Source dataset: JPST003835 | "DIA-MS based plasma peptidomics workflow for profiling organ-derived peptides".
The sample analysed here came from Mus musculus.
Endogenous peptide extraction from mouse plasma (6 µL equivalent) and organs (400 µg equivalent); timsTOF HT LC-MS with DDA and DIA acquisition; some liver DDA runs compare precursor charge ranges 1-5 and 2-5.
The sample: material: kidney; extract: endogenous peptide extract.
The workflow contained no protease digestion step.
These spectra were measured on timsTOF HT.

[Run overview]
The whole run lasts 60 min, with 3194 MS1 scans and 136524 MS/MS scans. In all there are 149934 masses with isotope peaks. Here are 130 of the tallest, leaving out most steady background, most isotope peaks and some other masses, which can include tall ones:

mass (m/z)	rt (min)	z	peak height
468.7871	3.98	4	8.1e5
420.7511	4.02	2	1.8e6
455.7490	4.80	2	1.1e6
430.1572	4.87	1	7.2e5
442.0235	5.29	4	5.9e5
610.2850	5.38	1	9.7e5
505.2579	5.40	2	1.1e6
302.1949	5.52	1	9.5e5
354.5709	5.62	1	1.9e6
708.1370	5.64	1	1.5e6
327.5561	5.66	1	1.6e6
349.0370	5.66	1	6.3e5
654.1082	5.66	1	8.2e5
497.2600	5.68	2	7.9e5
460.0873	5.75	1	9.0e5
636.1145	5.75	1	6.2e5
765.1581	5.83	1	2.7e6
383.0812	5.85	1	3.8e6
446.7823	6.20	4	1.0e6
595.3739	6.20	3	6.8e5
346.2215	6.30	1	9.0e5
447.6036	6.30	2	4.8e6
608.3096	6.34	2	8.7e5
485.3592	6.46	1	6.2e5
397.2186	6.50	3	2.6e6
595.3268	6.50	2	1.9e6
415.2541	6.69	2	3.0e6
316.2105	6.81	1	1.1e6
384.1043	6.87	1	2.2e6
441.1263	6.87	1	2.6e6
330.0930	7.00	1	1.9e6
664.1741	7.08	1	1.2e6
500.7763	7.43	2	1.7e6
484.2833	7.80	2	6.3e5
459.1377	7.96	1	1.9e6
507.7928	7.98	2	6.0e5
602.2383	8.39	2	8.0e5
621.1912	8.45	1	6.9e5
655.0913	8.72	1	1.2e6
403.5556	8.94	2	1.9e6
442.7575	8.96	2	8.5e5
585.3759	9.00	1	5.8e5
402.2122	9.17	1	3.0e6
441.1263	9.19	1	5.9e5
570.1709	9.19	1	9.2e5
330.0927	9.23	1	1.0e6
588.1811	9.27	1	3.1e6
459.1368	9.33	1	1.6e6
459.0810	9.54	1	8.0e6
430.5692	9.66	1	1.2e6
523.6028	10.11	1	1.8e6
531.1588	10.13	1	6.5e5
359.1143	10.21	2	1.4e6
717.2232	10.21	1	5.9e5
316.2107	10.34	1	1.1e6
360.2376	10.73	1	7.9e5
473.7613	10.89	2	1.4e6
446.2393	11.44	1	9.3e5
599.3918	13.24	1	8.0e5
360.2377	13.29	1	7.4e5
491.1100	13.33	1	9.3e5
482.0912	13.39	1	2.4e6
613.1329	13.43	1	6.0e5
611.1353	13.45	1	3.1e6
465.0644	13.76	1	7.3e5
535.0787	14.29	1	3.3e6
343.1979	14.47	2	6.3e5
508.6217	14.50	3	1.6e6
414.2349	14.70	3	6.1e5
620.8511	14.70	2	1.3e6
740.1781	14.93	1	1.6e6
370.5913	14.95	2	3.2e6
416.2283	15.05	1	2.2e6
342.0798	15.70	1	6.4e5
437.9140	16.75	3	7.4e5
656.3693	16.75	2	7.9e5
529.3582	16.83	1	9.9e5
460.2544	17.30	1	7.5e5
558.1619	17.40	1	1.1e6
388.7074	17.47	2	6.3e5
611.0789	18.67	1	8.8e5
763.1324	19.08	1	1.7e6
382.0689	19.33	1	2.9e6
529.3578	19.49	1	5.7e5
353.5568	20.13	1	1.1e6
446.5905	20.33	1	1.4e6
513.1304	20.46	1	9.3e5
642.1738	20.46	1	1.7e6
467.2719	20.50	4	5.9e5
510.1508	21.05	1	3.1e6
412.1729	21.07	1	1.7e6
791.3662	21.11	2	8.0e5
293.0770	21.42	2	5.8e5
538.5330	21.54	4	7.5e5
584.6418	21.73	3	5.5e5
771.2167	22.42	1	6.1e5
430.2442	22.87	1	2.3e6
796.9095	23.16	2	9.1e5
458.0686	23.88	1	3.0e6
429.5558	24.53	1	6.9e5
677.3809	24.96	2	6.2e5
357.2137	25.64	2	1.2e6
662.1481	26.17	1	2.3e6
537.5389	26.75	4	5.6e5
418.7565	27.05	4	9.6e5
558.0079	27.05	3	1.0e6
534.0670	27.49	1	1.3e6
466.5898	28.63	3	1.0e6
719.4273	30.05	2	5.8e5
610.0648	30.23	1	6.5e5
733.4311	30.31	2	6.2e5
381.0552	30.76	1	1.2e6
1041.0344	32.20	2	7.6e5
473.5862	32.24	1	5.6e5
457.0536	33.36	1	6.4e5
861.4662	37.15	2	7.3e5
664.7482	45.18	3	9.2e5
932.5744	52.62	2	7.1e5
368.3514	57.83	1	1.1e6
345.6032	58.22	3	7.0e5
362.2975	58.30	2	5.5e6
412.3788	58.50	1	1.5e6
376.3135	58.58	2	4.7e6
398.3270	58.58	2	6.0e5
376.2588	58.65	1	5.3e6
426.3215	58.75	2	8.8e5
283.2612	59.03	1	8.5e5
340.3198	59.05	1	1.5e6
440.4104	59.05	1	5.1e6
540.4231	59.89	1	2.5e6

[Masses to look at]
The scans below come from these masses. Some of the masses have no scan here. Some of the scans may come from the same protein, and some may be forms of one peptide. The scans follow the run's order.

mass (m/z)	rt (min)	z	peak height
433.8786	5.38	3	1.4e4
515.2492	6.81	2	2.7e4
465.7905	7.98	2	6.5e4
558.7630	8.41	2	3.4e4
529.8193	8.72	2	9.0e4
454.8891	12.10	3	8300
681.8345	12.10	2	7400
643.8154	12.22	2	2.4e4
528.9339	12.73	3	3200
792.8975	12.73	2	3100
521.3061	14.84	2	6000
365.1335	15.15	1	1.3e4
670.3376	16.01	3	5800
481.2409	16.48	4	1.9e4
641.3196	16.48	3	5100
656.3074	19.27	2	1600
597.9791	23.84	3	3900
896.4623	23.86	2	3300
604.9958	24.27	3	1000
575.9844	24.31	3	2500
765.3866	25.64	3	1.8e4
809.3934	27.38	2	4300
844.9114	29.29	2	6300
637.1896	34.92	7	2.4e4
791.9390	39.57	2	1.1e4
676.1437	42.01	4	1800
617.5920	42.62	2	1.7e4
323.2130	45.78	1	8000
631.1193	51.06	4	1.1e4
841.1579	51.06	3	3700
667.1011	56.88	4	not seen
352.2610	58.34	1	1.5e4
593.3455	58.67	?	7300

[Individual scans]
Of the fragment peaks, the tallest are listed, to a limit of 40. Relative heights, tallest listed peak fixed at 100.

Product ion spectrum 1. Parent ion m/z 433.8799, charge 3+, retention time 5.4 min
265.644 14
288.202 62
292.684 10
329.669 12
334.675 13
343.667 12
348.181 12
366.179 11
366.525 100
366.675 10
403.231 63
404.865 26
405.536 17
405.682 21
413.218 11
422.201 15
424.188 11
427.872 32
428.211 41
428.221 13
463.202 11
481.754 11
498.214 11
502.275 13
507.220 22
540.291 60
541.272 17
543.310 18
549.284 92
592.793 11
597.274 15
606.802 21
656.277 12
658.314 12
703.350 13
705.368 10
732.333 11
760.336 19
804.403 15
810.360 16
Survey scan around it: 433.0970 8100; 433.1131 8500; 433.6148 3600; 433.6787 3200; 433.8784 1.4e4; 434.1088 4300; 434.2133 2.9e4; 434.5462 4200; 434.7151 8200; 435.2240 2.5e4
Suggested sequence: SDHRTYHDLR (0.99)
Marked peaks:
  288.202 y2
  403.231 y3
  540.291 y4
  703.350 y5
  804.403 y6
  549.284 y8++
  366.525 y8+++
  606.802 y9++
  404.865 y9+++
  597.274 b5
  760.336 b6
  343.667 y5-NH3++
  427.872 precursor-H2O+++
  366.179 internal-HDL

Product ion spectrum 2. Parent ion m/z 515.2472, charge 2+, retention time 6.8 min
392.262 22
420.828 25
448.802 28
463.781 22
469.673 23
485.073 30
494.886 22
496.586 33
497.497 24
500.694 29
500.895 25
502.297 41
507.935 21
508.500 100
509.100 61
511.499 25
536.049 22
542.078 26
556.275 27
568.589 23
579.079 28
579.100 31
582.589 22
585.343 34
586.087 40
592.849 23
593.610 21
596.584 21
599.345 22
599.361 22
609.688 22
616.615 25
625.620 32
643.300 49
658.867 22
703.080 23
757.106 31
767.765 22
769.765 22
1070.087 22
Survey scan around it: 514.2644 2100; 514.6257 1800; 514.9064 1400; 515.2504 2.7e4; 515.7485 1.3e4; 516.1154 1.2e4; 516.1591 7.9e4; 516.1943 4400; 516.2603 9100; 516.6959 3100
Suggested sequence: VESASGETLH (0.60)
Marked peaks:
  556.275 y5
  643.300 y6

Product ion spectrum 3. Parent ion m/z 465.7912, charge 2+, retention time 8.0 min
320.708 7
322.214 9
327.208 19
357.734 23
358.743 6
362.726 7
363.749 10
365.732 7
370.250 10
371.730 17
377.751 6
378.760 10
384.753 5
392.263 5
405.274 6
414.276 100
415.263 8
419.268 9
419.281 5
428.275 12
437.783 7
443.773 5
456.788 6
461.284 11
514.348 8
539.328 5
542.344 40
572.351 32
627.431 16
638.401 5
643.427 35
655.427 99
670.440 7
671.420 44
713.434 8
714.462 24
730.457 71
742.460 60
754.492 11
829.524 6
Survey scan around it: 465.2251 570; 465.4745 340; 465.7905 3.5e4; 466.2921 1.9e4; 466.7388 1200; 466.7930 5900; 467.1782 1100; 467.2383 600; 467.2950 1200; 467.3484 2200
Suggested sequence: TVSRKVALG (0.99)
Marked peaks:
  643.427 y6
  322.214 y6++
  730.457 y7
  365.732 y7++
  829.524 y8
  415.263 y8++
  572.351 b5
  671.420 b6
  742.460 b7
  371.730 b7++
  428.275 b8++
  713.434 y7-NH3
  327.208 b6-H2O++
  362.726 b7-H2O++
  419.268 b8-H2O++
  714.462 a7
  456.788 precursor-H2O++

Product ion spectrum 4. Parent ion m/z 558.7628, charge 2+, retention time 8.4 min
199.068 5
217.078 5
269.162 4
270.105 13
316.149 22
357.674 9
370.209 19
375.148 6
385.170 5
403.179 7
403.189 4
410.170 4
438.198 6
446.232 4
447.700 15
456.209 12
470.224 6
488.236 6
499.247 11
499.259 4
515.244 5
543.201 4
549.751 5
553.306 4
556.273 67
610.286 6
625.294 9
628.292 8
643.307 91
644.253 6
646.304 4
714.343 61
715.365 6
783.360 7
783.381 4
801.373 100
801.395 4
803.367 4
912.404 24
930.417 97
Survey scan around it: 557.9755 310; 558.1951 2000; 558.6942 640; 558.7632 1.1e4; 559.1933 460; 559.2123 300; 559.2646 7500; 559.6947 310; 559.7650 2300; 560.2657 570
Suggested sequence: SVESASGETLH (0.99)
Marked peaks:
  269.162 y2
  370.209 y3
  499.247 y4
  556.273 y5
  643.307 y6
  714.343 y7
  357.674 y7++
  801.373 y8
  930.417 y9
  515.244 y10++
  316.149 b3
  403.179 b4
  625.294 y6-H2O
  783.360 y8-H2O
  912.404 y9-H2O
  385.170 b4-H2O
  456.209 b5-H2O
  549.751 precursor-H2O++
  375.148 internal-ESAS

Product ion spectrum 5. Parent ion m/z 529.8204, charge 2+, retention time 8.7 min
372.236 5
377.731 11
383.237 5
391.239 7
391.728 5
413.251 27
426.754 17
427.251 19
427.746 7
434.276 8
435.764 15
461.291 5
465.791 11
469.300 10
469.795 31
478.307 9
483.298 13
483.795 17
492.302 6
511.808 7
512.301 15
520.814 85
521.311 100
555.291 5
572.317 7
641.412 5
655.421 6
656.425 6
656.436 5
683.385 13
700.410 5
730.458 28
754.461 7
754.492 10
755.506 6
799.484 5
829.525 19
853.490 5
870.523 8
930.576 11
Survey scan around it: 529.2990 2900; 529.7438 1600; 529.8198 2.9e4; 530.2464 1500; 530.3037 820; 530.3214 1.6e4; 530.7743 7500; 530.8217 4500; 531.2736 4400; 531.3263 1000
Compared with scan 3, this peptide measures about 128.06 Da heavier. The peaks in common include that scan's y7 and y8. Moved by the same mass, divided by the ion's charge: that scan's b5 to 700.410 (b6 here), b6 to 799.484 (b7 here), b7 to 870.523 (b8 here), b7++ to 435.764 (b8++ here), b8++ to 492.302 (b9++ here).
Suggested sequence: QTVSRKVALG (0.99)
Marked peaks:
  730.458 y7
  829.525 y8
  930.576 y9
  465.791 y9++
  572.317 b5
  700.410 b6
  799.484 b7
  870.523 b8
  435.764 b8++
  492.302 b9++
  555.291 b5-NH3
  683.385 b6-NH3
  391.239 b7-H2O++
  391.728 b7-NH3++
  853.490 b8-NH3
  426.754 b8-H2O++
  427.251 b8-NH3++
  483.298 b9-H2O++
  483.795 b9-NH3++
  520.814 precursor-H2O++
  521.311 precursor-NH3++
  372.236 internal-SRK

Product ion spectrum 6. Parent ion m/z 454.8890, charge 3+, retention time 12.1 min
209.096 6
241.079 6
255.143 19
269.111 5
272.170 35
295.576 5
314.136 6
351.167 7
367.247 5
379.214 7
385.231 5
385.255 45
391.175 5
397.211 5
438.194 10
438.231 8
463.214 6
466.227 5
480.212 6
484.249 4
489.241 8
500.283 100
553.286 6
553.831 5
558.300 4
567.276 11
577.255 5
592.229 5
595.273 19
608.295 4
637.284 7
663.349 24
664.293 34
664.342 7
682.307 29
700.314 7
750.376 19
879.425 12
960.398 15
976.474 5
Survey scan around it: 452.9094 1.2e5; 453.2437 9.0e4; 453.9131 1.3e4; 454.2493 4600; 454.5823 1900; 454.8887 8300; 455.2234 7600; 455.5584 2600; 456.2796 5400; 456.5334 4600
Suggested sequence: EEKPESYDIPR (0.99)
Marked peaks:
  272.170 y2
  385.255 y3
  500.283 y4
  663.349 y5
  750.376 y6
  879.425 y7
  976.474 y8
  484.249 b4
  700.314 b6
  255.143 y2-NH3
  367.247 y3-H2O
  608.295 y10-H2O++
  241.079 b2-H2O
  466.227 b4-H2O
  595.273 b5-H2O
  682.307 b6-H2O
  960.398 b8-H2O
  314.136 internal-PES
  592.229 internal-PESYD

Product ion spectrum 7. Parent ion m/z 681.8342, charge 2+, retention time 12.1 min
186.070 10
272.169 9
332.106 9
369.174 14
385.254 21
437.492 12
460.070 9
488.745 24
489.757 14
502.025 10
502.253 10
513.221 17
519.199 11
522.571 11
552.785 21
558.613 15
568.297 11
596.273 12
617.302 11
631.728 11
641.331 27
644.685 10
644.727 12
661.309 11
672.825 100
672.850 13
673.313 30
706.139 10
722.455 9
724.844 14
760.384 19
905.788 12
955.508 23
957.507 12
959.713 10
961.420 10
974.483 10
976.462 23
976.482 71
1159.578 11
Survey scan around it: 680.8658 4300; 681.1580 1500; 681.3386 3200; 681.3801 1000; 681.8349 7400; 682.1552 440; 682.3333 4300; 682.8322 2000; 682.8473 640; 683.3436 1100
The same neutral mass as scan 6, in a different charge state and at about the same time. Recurring here: that scan's y2, y3 and y8.
Suggested sequence: EEKPESYDIPR (0.99)
Marked peaks:
  272.169 y2
  385.254 y3
  976.482 y8
  488.745 y8++
  552.785 y9++
  617.302 y10++
  369.174 b3-H2O
  672.825 precursor-H2O++
  673.313 precursor-NH3++

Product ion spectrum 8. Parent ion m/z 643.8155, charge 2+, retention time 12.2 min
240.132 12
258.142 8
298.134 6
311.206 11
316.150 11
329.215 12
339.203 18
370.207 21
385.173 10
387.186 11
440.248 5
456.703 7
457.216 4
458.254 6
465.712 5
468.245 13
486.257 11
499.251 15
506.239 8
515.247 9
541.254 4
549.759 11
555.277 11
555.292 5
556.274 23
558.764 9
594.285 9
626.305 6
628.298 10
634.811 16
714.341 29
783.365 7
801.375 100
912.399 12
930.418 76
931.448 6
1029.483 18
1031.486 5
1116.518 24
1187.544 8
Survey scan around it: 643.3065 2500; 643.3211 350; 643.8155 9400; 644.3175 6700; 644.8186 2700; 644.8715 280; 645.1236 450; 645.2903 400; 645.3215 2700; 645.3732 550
Compared with scan 4, this peptide measures about 170.11 Da heavier. Shared peaks include that scan's y3, y4, y5, y7, y8, y9 and y10++. Shifted by that mass: scan 4's b3 to 486.257 (b5 here).
Suggested sequence: VASVESASGETLH (0.99)
Marked peaks:
  370.207 y3
  499.251 y4
  556.274 y5
  714.341 y7
  801.375 y8
  930.418 y9
  465.712 y9++
  1029.483 y10
  515.247 y10++
  1116.518 y11
  558.764 y11++
  1187.544 y12
  594.285 y12++
  258.142 b3
  486.257 b5
  783.365 y8-H2O
  912.399 y9-H2O
  456.703 y9-H2O++
  506.239 y10-H2O++
  549.759 y11-H2O++
  240.132 b3-H2O
  339.203 b4-H2O
  468.245 b5-H2O
  555.277 b6-H2O
  634.811 precursor-H2O++
  316.150 internal-SVE
  387.186 internal-ASVE

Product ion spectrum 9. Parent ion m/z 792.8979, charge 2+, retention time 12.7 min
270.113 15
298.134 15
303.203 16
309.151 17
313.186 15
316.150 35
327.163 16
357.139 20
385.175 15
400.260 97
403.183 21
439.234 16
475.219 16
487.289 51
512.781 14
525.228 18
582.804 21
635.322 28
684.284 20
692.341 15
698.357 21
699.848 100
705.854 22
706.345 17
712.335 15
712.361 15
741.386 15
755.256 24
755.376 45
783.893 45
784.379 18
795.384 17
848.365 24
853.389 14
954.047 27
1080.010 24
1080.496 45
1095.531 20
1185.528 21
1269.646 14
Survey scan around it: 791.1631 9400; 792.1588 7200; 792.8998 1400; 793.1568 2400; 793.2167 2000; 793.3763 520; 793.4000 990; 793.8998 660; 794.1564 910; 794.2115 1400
Compared with scan 4, the neutral mass is about 468.27 Da heavier. Recurring here: that scan's b3 and b4. Moved by the same mass: scan 4's y8 to 1269.646 (y13 here).
Suggested sequence: SVESASGETLHSPKVG (0.99)
Marked peaks:
  303.203 y3
  400.260 y4
  487.289 y5
  512.781 y10++
  1269.646 y13
  635.322 y13++
  699.848 y14++
  316.150 b3
  403.183 b4
  848.365 b9
  1185.528 b12
  705.854 b14++
  755.376 b15++
  582.804 y12-H2O++
  298.134 b3-H2O
  385.175 b4-H2O
  1080.496 b11-H2O
  783.893 precursor-H2O++
  784.379 precursor-NH3++
  313.186 internal-SPK
  439.234 internal-TLHS

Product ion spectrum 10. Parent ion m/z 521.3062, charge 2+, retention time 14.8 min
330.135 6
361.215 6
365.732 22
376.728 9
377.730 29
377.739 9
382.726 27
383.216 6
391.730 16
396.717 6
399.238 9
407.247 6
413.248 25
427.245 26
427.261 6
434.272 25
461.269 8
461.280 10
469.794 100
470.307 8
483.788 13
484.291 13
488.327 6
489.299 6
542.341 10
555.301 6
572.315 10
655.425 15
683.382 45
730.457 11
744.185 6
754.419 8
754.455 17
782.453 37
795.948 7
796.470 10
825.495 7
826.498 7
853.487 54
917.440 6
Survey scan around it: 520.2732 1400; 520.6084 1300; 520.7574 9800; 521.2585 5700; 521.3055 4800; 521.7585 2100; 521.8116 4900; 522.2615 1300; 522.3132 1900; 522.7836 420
Compared with scan 5, this peptide measures about 17.03 Da lighter. The peaks in common include scan 5's y7. Shifted by that mass, divided by the ion's charge: that scan's b6 to 683.382, b7 to 782.453, b8 to 853.487, b8++ to 427.245, b9++ to 483.788.
Suggested sequence: [Gln->pyro-Glu]-QTVSRKVALG (0.99)
Marked peaks:
  730.457 y7
  365.732 y7++
  683.382 b6
  782.453 b7
  391.730 b7++
  853.487 b8
  427.245 b8++
  483.788 b9++
  382.726 b7-H2O++
  383.216 b7-NH3++
  754.455 a7
  825.495 a8
  484.291 b9++ iso1
  826.498 a8 iso1

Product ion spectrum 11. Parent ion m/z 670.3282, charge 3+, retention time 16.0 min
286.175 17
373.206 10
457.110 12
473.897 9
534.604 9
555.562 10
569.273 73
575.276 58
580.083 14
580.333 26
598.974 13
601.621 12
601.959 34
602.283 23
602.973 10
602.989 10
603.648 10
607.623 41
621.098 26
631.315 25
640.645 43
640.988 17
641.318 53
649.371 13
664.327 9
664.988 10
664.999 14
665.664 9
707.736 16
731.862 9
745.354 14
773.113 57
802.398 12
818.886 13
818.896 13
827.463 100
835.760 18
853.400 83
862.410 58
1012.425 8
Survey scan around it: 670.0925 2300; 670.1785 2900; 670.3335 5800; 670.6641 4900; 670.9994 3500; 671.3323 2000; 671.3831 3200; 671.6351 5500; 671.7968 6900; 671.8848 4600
Suggested sequence: SDHRTYHDLRHAFSPVA (0.90)
Marked peaks:
  286.175 y3
  373.206 y4
  602.973 y15+++
  1012.425 b8
  641.318 b10++
  745.354 b12++
  818.886 b13++
  862.410 b14++
  853.400 b14-H2O++
  664.327 precursor-H2O+++

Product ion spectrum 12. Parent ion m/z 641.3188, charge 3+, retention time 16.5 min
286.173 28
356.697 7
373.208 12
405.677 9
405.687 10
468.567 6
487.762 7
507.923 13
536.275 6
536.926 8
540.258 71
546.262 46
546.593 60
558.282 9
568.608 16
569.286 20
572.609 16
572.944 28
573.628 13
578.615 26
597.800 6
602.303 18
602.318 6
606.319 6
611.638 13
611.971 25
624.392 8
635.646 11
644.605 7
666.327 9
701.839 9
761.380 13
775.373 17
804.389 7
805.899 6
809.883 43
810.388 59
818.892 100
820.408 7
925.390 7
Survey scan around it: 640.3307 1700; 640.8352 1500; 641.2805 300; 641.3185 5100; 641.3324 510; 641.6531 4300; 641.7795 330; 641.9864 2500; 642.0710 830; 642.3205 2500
Compared with scan 11, the neutral mass is about 87.03 Da lighter. Shared peaks include scan 11's y3 and y4. Moved by the same mass, divided by the ion's charge: scan 11's b8 to 925.390 (b7 here), b10++ to 597.800 (b9++ here), b12++ to 701.839 (b11++ here), b13++ to 775.373 (b12++ here), b14++ to 818.892 (b13++ here).
Suggested sequence: DHRTYHDLRHAFSPVA (0.90)
Marked peaks:
  286.173 y3
  373.208 y4
  405.687 b6++
  925.390 b7
  597.800 b9++
  666.327 b10++
  701.839 b11++
  775.373 b12++
  818.892 b13++
  809.883 b13-H2O++
  810.388 b13-NH3++
  635.646 precursor-NH3+++
  558.282 internal-HRTY

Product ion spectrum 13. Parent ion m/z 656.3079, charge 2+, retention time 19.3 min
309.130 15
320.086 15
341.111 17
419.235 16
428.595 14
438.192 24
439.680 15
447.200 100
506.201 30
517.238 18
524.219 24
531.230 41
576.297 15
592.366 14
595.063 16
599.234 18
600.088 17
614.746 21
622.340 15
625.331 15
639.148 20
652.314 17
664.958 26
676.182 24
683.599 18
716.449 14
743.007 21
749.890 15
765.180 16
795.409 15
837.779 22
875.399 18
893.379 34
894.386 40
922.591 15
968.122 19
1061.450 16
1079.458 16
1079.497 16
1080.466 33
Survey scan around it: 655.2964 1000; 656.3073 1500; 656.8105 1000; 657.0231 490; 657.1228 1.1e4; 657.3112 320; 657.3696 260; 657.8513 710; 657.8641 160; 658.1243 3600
Suggested sequence: HGGGNTPGNTWLT (0.90)
Marked peaks:
  419.235 y3
  309.130 b4
  524.219 b6
  893.379 b10
  447.200 b10++
  1079.458 b11
  506.201 b6-H2O
  438.192 b10-H2O++
  1061.450 b11-H2O
  531.230 b11-H2O++

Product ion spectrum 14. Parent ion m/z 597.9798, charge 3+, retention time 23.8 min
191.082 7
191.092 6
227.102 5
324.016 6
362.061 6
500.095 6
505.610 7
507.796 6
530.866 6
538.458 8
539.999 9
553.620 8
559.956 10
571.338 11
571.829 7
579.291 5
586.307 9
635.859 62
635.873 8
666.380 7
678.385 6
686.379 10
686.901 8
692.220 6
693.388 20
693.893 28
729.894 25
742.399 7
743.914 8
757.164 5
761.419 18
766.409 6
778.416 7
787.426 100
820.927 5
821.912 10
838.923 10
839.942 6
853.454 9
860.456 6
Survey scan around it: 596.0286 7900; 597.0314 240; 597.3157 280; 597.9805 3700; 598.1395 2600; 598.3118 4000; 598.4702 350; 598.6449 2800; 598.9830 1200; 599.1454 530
Suggested sequence: SMSTPVTLKKDYPVEP (0.90)
Marked peaks:
  693.388 y12++
  743.914 y13++
  787.426 y14++
  838.923 b15++
  227.102 y2-H2O
  635.859 y11-H2O++
  778.416 y14-H2O++
  586.307 b11-NH3++
  191.082 a2
  693.893 y12++ iso1

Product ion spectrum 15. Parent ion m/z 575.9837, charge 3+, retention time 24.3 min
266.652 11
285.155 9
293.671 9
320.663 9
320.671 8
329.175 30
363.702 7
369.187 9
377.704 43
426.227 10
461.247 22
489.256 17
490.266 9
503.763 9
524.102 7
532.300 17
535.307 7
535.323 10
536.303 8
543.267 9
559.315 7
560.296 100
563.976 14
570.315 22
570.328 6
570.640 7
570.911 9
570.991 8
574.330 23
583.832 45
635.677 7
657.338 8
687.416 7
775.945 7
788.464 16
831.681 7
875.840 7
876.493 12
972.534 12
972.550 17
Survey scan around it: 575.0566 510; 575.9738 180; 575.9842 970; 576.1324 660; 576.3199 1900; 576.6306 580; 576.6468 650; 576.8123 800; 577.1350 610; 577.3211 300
Suggested sequence: GRFQAPPPSTLLRQGT (0.99)
Marked peaks:
  461.247 y4
  574.330 y5
  687.416 y6
  788.464 y7
  972.550 y9
  535.307 y10++
  583.832 y11++
  489.256 b4
  560.296 b5
  657.338 b6
  329.175 b6++
  377.704 b7++
  426.227 b8++
  543.267 b5-NH3
  320.663 b6-NH3++
  369.187 b7-NH3++
  532.300 a5
  570.315 precursor-NH3+++

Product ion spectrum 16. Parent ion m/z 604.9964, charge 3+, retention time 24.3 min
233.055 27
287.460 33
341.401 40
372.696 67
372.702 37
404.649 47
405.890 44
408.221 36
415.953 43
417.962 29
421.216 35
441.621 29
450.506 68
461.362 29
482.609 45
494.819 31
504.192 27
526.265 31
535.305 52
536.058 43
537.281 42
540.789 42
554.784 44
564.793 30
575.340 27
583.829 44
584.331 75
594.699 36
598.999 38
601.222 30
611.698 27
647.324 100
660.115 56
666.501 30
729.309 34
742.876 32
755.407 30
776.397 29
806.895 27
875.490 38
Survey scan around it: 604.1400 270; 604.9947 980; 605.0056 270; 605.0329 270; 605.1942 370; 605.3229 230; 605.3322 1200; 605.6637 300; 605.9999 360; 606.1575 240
Against scan 15, this peptide measures about 87.04 Da heavier. Recurring here: that scan's y10++ and y11++. Shifted by that mass, divided by the ion's charge: that scan's b5 to 647.324 (b6 here), b6++ to 372.696 (b7++ here), b7++ to 421.216 (b8++ here), y7 to 875.490 (y8 here).
Suggested sequence: SGRFQAPPPSTLLRQGT (0.90)
Marked peaks:
  875.490 y8
  535.305 y10++
  583.829 y11++
  647.324 b6
  372.696 b7++
  421.216 b8++
  554.784 b11-H2O++
  598.999 precursor-H2O+++

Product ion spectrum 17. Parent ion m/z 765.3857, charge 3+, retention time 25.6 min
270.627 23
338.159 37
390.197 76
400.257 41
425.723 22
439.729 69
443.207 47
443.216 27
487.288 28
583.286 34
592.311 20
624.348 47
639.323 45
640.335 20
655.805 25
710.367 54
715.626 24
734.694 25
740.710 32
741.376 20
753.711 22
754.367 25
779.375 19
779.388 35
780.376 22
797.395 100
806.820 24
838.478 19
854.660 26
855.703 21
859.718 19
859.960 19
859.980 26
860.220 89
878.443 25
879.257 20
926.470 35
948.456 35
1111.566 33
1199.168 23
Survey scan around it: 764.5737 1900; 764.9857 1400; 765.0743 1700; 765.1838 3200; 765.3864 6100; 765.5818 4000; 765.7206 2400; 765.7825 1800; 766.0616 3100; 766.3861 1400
Suggested sequence: HAFSPVASVESASGETLHSPKVG (0.99)
Marked peaks:
  400.257 y4
  487.288 y5
  624.348 y6
  838.478 y8
  1111.566 y11
  926.470 y19++
  443.207 b4
  270.627 b5++
  639.323 b6
  710.367 b7
  797.395 b8
  779.375 b16++
  338.159 b3-H2O
  779.388 b8-H2O
  390.197 b8-H2O++
  878.443 b9-H2O
  439.729 b9-H2O++
  583.286 b12-H2O++

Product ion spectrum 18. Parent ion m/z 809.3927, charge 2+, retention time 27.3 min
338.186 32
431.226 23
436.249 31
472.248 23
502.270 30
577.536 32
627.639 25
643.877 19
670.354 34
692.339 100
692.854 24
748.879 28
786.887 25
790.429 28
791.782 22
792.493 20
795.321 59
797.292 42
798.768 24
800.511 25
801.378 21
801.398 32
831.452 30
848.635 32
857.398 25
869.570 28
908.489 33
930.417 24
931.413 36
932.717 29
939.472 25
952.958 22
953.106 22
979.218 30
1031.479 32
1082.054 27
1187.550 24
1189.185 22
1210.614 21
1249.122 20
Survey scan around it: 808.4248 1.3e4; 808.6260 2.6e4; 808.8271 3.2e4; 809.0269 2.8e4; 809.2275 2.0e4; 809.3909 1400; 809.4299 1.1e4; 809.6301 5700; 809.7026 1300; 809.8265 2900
Compared with scan 8, the neutral mass is about 331.15 Da heavier. Shared peaks include scan 8's y8, y9 and y12.
Suggested sequence: FSPVASVESASGETLH (0.90)
Marked peaks:
  801.378 y8
  930.417 y9
  1187.550 y12
  692.339 y14++
  431.226 b4
  502.270 b5
  670.354 b7-H2O

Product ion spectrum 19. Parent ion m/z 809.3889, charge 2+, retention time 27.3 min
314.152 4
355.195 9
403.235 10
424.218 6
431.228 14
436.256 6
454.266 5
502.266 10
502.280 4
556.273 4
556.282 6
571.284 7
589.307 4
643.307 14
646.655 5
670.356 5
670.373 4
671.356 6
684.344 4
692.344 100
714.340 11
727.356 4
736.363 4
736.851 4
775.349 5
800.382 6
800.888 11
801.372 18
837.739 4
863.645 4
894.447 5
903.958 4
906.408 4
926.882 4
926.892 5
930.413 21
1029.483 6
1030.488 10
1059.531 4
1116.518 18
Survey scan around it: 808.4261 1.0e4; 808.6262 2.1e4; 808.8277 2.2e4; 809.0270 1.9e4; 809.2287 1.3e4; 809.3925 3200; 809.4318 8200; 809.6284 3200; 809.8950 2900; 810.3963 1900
The same precursor as scan 18 and at about the same time. The peaks in common include scan 18's b4, b5, y8, y9 and y14++.
Suggested sequence: FSPVASVESASGETLH (0.99)
Marked peaks:
  556.273 y5
  643.307 y6
  714.340 y7
  801.372 y8
  930.413 y9
  1029.483 y10
  1116.518 y11
  692.344 y14++
  431.228 b4
  502.266 b5
  314.152 b3-H2O
  571.284 b6-H2O
  670.356 b7-H2O
  403.235 a4
  800.382 precursor-H2O++
  800.888 precursor-NH3++
  355.195 internal-SPVA
  454.266 internal-PVASV

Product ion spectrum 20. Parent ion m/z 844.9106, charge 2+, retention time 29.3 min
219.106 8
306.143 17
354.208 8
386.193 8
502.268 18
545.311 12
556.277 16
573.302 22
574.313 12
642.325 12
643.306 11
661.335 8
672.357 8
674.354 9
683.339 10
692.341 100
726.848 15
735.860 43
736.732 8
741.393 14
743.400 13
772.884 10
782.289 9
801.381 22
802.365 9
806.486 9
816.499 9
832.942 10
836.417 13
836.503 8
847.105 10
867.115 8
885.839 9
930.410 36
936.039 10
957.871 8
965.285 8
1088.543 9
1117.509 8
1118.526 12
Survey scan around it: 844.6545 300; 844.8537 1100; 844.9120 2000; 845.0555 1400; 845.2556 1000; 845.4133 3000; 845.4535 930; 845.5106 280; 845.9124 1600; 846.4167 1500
Against scan 18, the neutral mass is about 71.04 Da heavier. The peaks in common include that scan's y8, y9 and y14++. Shifted by that mass: that scan's b4 to 502.268 (b5 here), b5 to 573.302 (b6 here).
Suggested sequence: AFSPVASVESASGETLH (0.99)
Marked peaks:
  556.277 y5
  643.306 y6
  801.381 y8
  930.410 y9
  692.341 y14++
  735.860 y15++
  306.143 b3
  502.268 b5
  573.302 b6
  683.339 y14-H2O++
  726.848 y15-H2O++
  642.325 b7-H2O
  741.393 b8-H2O
  545.311 a6

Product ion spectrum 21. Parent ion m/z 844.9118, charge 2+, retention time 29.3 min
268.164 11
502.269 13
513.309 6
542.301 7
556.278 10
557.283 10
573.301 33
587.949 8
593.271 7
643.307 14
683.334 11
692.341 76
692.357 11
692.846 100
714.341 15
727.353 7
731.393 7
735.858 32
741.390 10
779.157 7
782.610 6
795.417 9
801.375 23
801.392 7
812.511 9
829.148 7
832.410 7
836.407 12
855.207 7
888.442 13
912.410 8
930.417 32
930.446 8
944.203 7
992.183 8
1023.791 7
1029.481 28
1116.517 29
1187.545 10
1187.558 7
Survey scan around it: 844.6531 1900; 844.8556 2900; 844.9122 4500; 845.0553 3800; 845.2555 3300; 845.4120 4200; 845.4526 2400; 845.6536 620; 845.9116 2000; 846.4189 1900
The same precursor as scan 20 and at about the same time. Shared peaks include scan 20's b5, b6, y5, y6, y8, y9, y14++ and y15++.
Suggested sequence: AFSPVASVESASGETLH (0.99)
Marked peaks:
  556.278 y5
  643.307 y6
  714.341 y7
  801.375 y8
  930.417 y9
  1029.481 y10
  1116.517 y11
  1187.558 y12
  692.341 y14++
  735.858 y15++
  502.269 b5
  573.301 b6
  888.442 b9
  912.410 y9-H2O
  683.334 y14-H2O++
  741.390 b8-H2O
  836.407 precursor-NH3++
  268.164 internal-PVA
  692.846 y14++ iso1

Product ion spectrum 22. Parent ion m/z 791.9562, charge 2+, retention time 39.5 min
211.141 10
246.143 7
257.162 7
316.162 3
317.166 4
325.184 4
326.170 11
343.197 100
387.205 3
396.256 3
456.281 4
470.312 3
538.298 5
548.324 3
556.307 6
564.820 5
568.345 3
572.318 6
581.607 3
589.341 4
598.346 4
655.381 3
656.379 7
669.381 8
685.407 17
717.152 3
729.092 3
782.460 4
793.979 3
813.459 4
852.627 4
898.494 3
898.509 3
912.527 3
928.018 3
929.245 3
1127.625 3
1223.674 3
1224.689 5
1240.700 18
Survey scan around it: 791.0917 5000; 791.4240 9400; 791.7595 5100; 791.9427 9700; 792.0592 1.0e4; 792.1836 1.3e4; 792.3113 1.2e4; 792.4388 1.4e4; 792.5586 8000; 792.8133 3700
Suggested sequence: GKAPFALQVNTLPLN (0.99)
Marked peaks:
  246.143 y2
  343.197 y3
  456.281 y4
  898.494 y8
  257.162 b3
  572.318 b6
  685.407 b7
  813.459 b8
  912.527 b9
  1127.625 b11
  1240.700 b12
  669.381 b13++
  325.184 y3-H2O
  326.170 y3-NH3
  1223.674 b12-NH3
  316.162 internal-APF
  387.205 internal-APFA
  656.379 internal-PFALQV

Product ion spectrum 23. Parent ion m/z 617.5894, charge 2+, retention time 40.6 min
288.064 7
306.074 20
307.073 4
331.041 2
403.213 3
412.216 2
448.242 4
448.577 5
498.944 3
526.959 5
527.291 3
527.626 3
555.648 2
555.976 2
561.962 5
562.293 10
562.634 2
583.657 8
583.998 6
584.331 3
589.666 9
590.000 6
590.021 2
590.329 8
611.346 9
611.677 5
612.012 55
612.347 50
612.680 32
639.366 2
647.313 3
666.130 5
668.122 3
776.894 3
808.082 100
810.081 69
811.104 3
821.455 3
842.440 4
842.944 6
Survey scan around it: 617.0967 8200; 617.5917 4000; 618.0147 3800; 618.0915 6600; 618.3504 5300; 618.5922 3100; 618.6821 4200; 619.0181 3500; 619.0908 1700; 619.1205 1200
Suggested sequence: no peptide assigned

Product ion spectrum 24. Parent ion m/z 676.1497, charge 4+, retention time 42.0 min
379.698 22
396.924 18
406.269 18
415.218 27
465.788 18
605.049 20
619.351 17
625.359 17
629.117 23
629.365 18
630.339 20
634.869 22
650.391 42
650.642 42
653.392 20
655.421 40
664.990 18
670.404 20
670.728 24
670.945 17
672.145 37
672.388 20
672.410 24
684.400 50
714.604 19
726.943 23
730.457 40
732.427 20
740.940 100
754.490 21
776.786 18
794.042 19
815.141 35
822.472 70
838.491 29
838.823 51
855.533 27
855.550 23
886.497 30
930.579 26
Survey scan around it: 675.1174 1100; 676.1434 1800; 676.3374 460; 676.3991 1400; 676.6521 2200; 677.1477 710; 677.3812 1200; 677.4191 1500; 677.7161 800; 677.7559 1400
Against scan 5, this peptide measures about 1642.94 Da heavier. The peaks in common include that scan's y7, y9 and y9++.
Suggested sequence: RVPNYQALLRGVLYQTVSRKVALG (0.90)
Marked peaks:
  730.457 y7
  930.579 y9
  465.788 y9++
  630.339 b5
  379.698 b6++
  415.218 b7++
  634.869 b11++
  684.400 b12++
  740.940 b13++
  822.472 b14++
  886.497 b15++
  838.491 b22+++
  406.269 y8-H2O++
  732.427 b13-NH3++
  838.823 b22+++ iso1

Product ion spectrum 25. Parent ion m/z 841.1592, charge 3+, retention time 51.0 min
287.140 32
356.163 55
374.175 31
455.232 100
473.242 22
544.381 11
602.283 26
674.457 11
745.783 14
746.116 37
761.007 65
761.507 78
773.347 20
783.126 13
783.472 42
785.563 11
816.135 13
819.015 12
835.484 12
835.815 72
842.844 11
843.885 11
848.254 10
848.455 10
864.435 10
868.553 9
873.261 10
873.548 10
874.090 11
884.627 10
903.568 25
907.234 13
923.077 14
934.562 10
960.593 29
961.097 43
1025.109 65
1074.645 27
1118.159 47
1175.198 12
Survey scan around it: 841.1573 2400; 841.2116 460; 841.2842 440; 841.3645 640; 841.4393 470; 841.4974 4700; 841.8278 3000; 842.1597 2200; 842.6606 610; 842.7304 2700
Suggested sequence: [Acetyl]-MLSVENGLDPRAAIQVIKKKLVG (0.90)
Marked peaks:
  544.381 y5
  785.563 y7
  884.627 y8
  761.007 y14++
  903.568 y17++
  960.593 y18++
  1025.109 y19++
  1074.645 y20++
  1118.159 y21++
  783.472 y22+++
  287.140 b2
  374.175 b3
  473.242 b4
  602.283 b5
  773.347 b7
  356.163 b3-H2O
  455.232 b4-H2O
  835.484 precursor-NH3+++
  761.507 y14++ iso1
  961.097 y18++ iso1

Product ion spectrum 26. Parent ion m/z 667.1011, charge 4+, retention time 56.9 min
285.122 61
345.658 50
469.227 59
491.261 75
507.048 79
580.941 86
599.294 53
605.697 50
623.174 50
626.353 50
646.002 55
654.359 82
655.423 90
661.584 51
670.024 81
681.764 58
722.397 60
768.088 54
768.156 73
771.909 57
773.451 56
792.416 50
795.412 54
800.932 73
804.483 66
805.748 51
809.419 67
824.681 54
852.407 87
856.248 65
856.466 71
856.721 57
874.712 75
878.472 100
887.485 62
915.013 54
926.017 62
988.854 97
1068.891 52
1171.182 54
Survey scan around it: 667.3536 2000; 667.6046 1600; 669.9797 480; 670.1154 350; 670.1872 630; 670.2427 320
Suggested sequence: LFYIQGFGRSVSIWTTCLLSVFQ (0.60)
Marked peaks:
  809.419 y7
  722.397 b6
  878.472 b15++

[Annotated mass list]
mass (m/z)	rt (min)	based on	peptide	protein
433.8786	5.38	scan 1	SDHRTYHDLR	Ahsg
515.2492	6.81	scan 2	VESASGETLH (uncertain)	Ahsg, if the peptide is right
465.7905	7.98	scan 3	TVSRKVALG	Col6a1
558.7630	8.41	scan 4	SVESASGETLH	Ahsg
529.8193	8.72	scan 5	QTVSRKVALG	Col6a1
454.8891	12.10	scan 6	EEKPESYDIPR	Cox15
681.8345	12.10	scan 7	EEKPESYDIPR	Cox15
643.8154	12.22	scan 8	VASVESASGETLH	Ahsg
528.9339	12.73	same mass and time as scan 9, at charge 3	SVESASGETLHSPKVG	Ahsg
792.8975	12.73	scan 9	SVESASGETLHSPKVG	Ahsg
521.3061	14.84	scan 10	[Gln->pyro-Glu]-QTVSRKVALG	Col6a1
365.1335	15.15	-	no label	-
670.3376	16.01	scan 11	SDHRTYHDLRHAFSPVA	Ahsg
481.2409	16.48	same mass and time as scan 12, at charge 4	DHRTYHDLRHAFSPVA	Ahsg
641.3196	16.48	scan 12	DHRTYHDLRHAFSPVA	Ahsg
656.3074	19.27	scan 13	HGGGNTPGNTWLT	Pzp
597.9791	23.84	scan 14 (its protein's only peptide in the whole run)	SMSTPVTLKKDYPVEP	Acot9 (or a close relative) (rests on one peptide)
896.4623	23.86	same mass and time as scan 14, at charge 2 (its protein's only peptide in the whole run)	SMSTPVTLKKDYPVEP	Acot9 (or a close relative) (rests on one peptide)
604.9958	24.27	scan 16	SGRFQAPPPSTLLRQGT	Ints5
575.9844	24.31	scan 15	GRFQAPPPSTLLRQGT	Ints5
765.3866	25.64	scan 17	HAFSPVASVESASGETLHSPKVG	Ahsg
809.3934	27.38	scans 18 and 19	FSPVASVESASGETLH	Ahsg
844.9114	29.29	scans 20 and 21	AFSPVASVESASGETLH	Ahsg
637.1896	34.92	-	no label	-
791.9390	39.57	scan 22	GKAPFALQVNTLPLN	Pzp
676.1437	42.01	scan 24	RVPNYQALLRGVLYQTVSRKVALG	Col6a1
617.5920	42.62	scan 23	no label	-
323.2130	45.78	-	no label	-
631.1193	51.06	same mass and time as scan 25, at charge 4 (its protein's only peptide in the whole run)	[Acetyl]-MLSVENGLDPRAAIQVIKKKLVG	Plekhm1 (rests on one peptide)
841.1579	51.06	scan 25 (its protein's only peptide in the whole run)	[Acetyl]-MLSVENGLDPRAAIQVIKKKLVG	Plekhm1 (rests on one peptide)
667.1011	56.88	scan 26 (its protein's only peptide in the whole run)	LFYIQGFGRSVSIWTTCLLSVFQ (uncertain)	Vmn1r185, if the peptide is right (rests on one peptide)
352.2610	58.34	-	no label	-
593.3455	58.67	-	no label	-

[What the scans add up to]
- Scans 1, 4, 8, 9, 11, 12, 17, 18, 19, 20 and 21: 9 peptides of Alpha-2-HS-glycoprotein (Ahsg, P29699). These scans cover residues 292-324 of its 345 residues. Scan 2 may belong here too.
- Scans 3, 5, 10 and 24: 3 peptides of Collagen alpha-1(VI) chain (Col6a1, Q04857). These scans cover residues 1002-1025 of its 1025 residues.
- Scans 13 and 22: 2 peptides of Pregnancy zone protein (Pzp, Q61838). These scans cover residues 1043-1055 and 1356-1370 of its 1495 residues.
- Scans 15 and 16: 2 peptides of Integrator complex subunit 5 (Ints5, Q8CHT3). These scans cover residues 1002-1018 of its 1018 residues.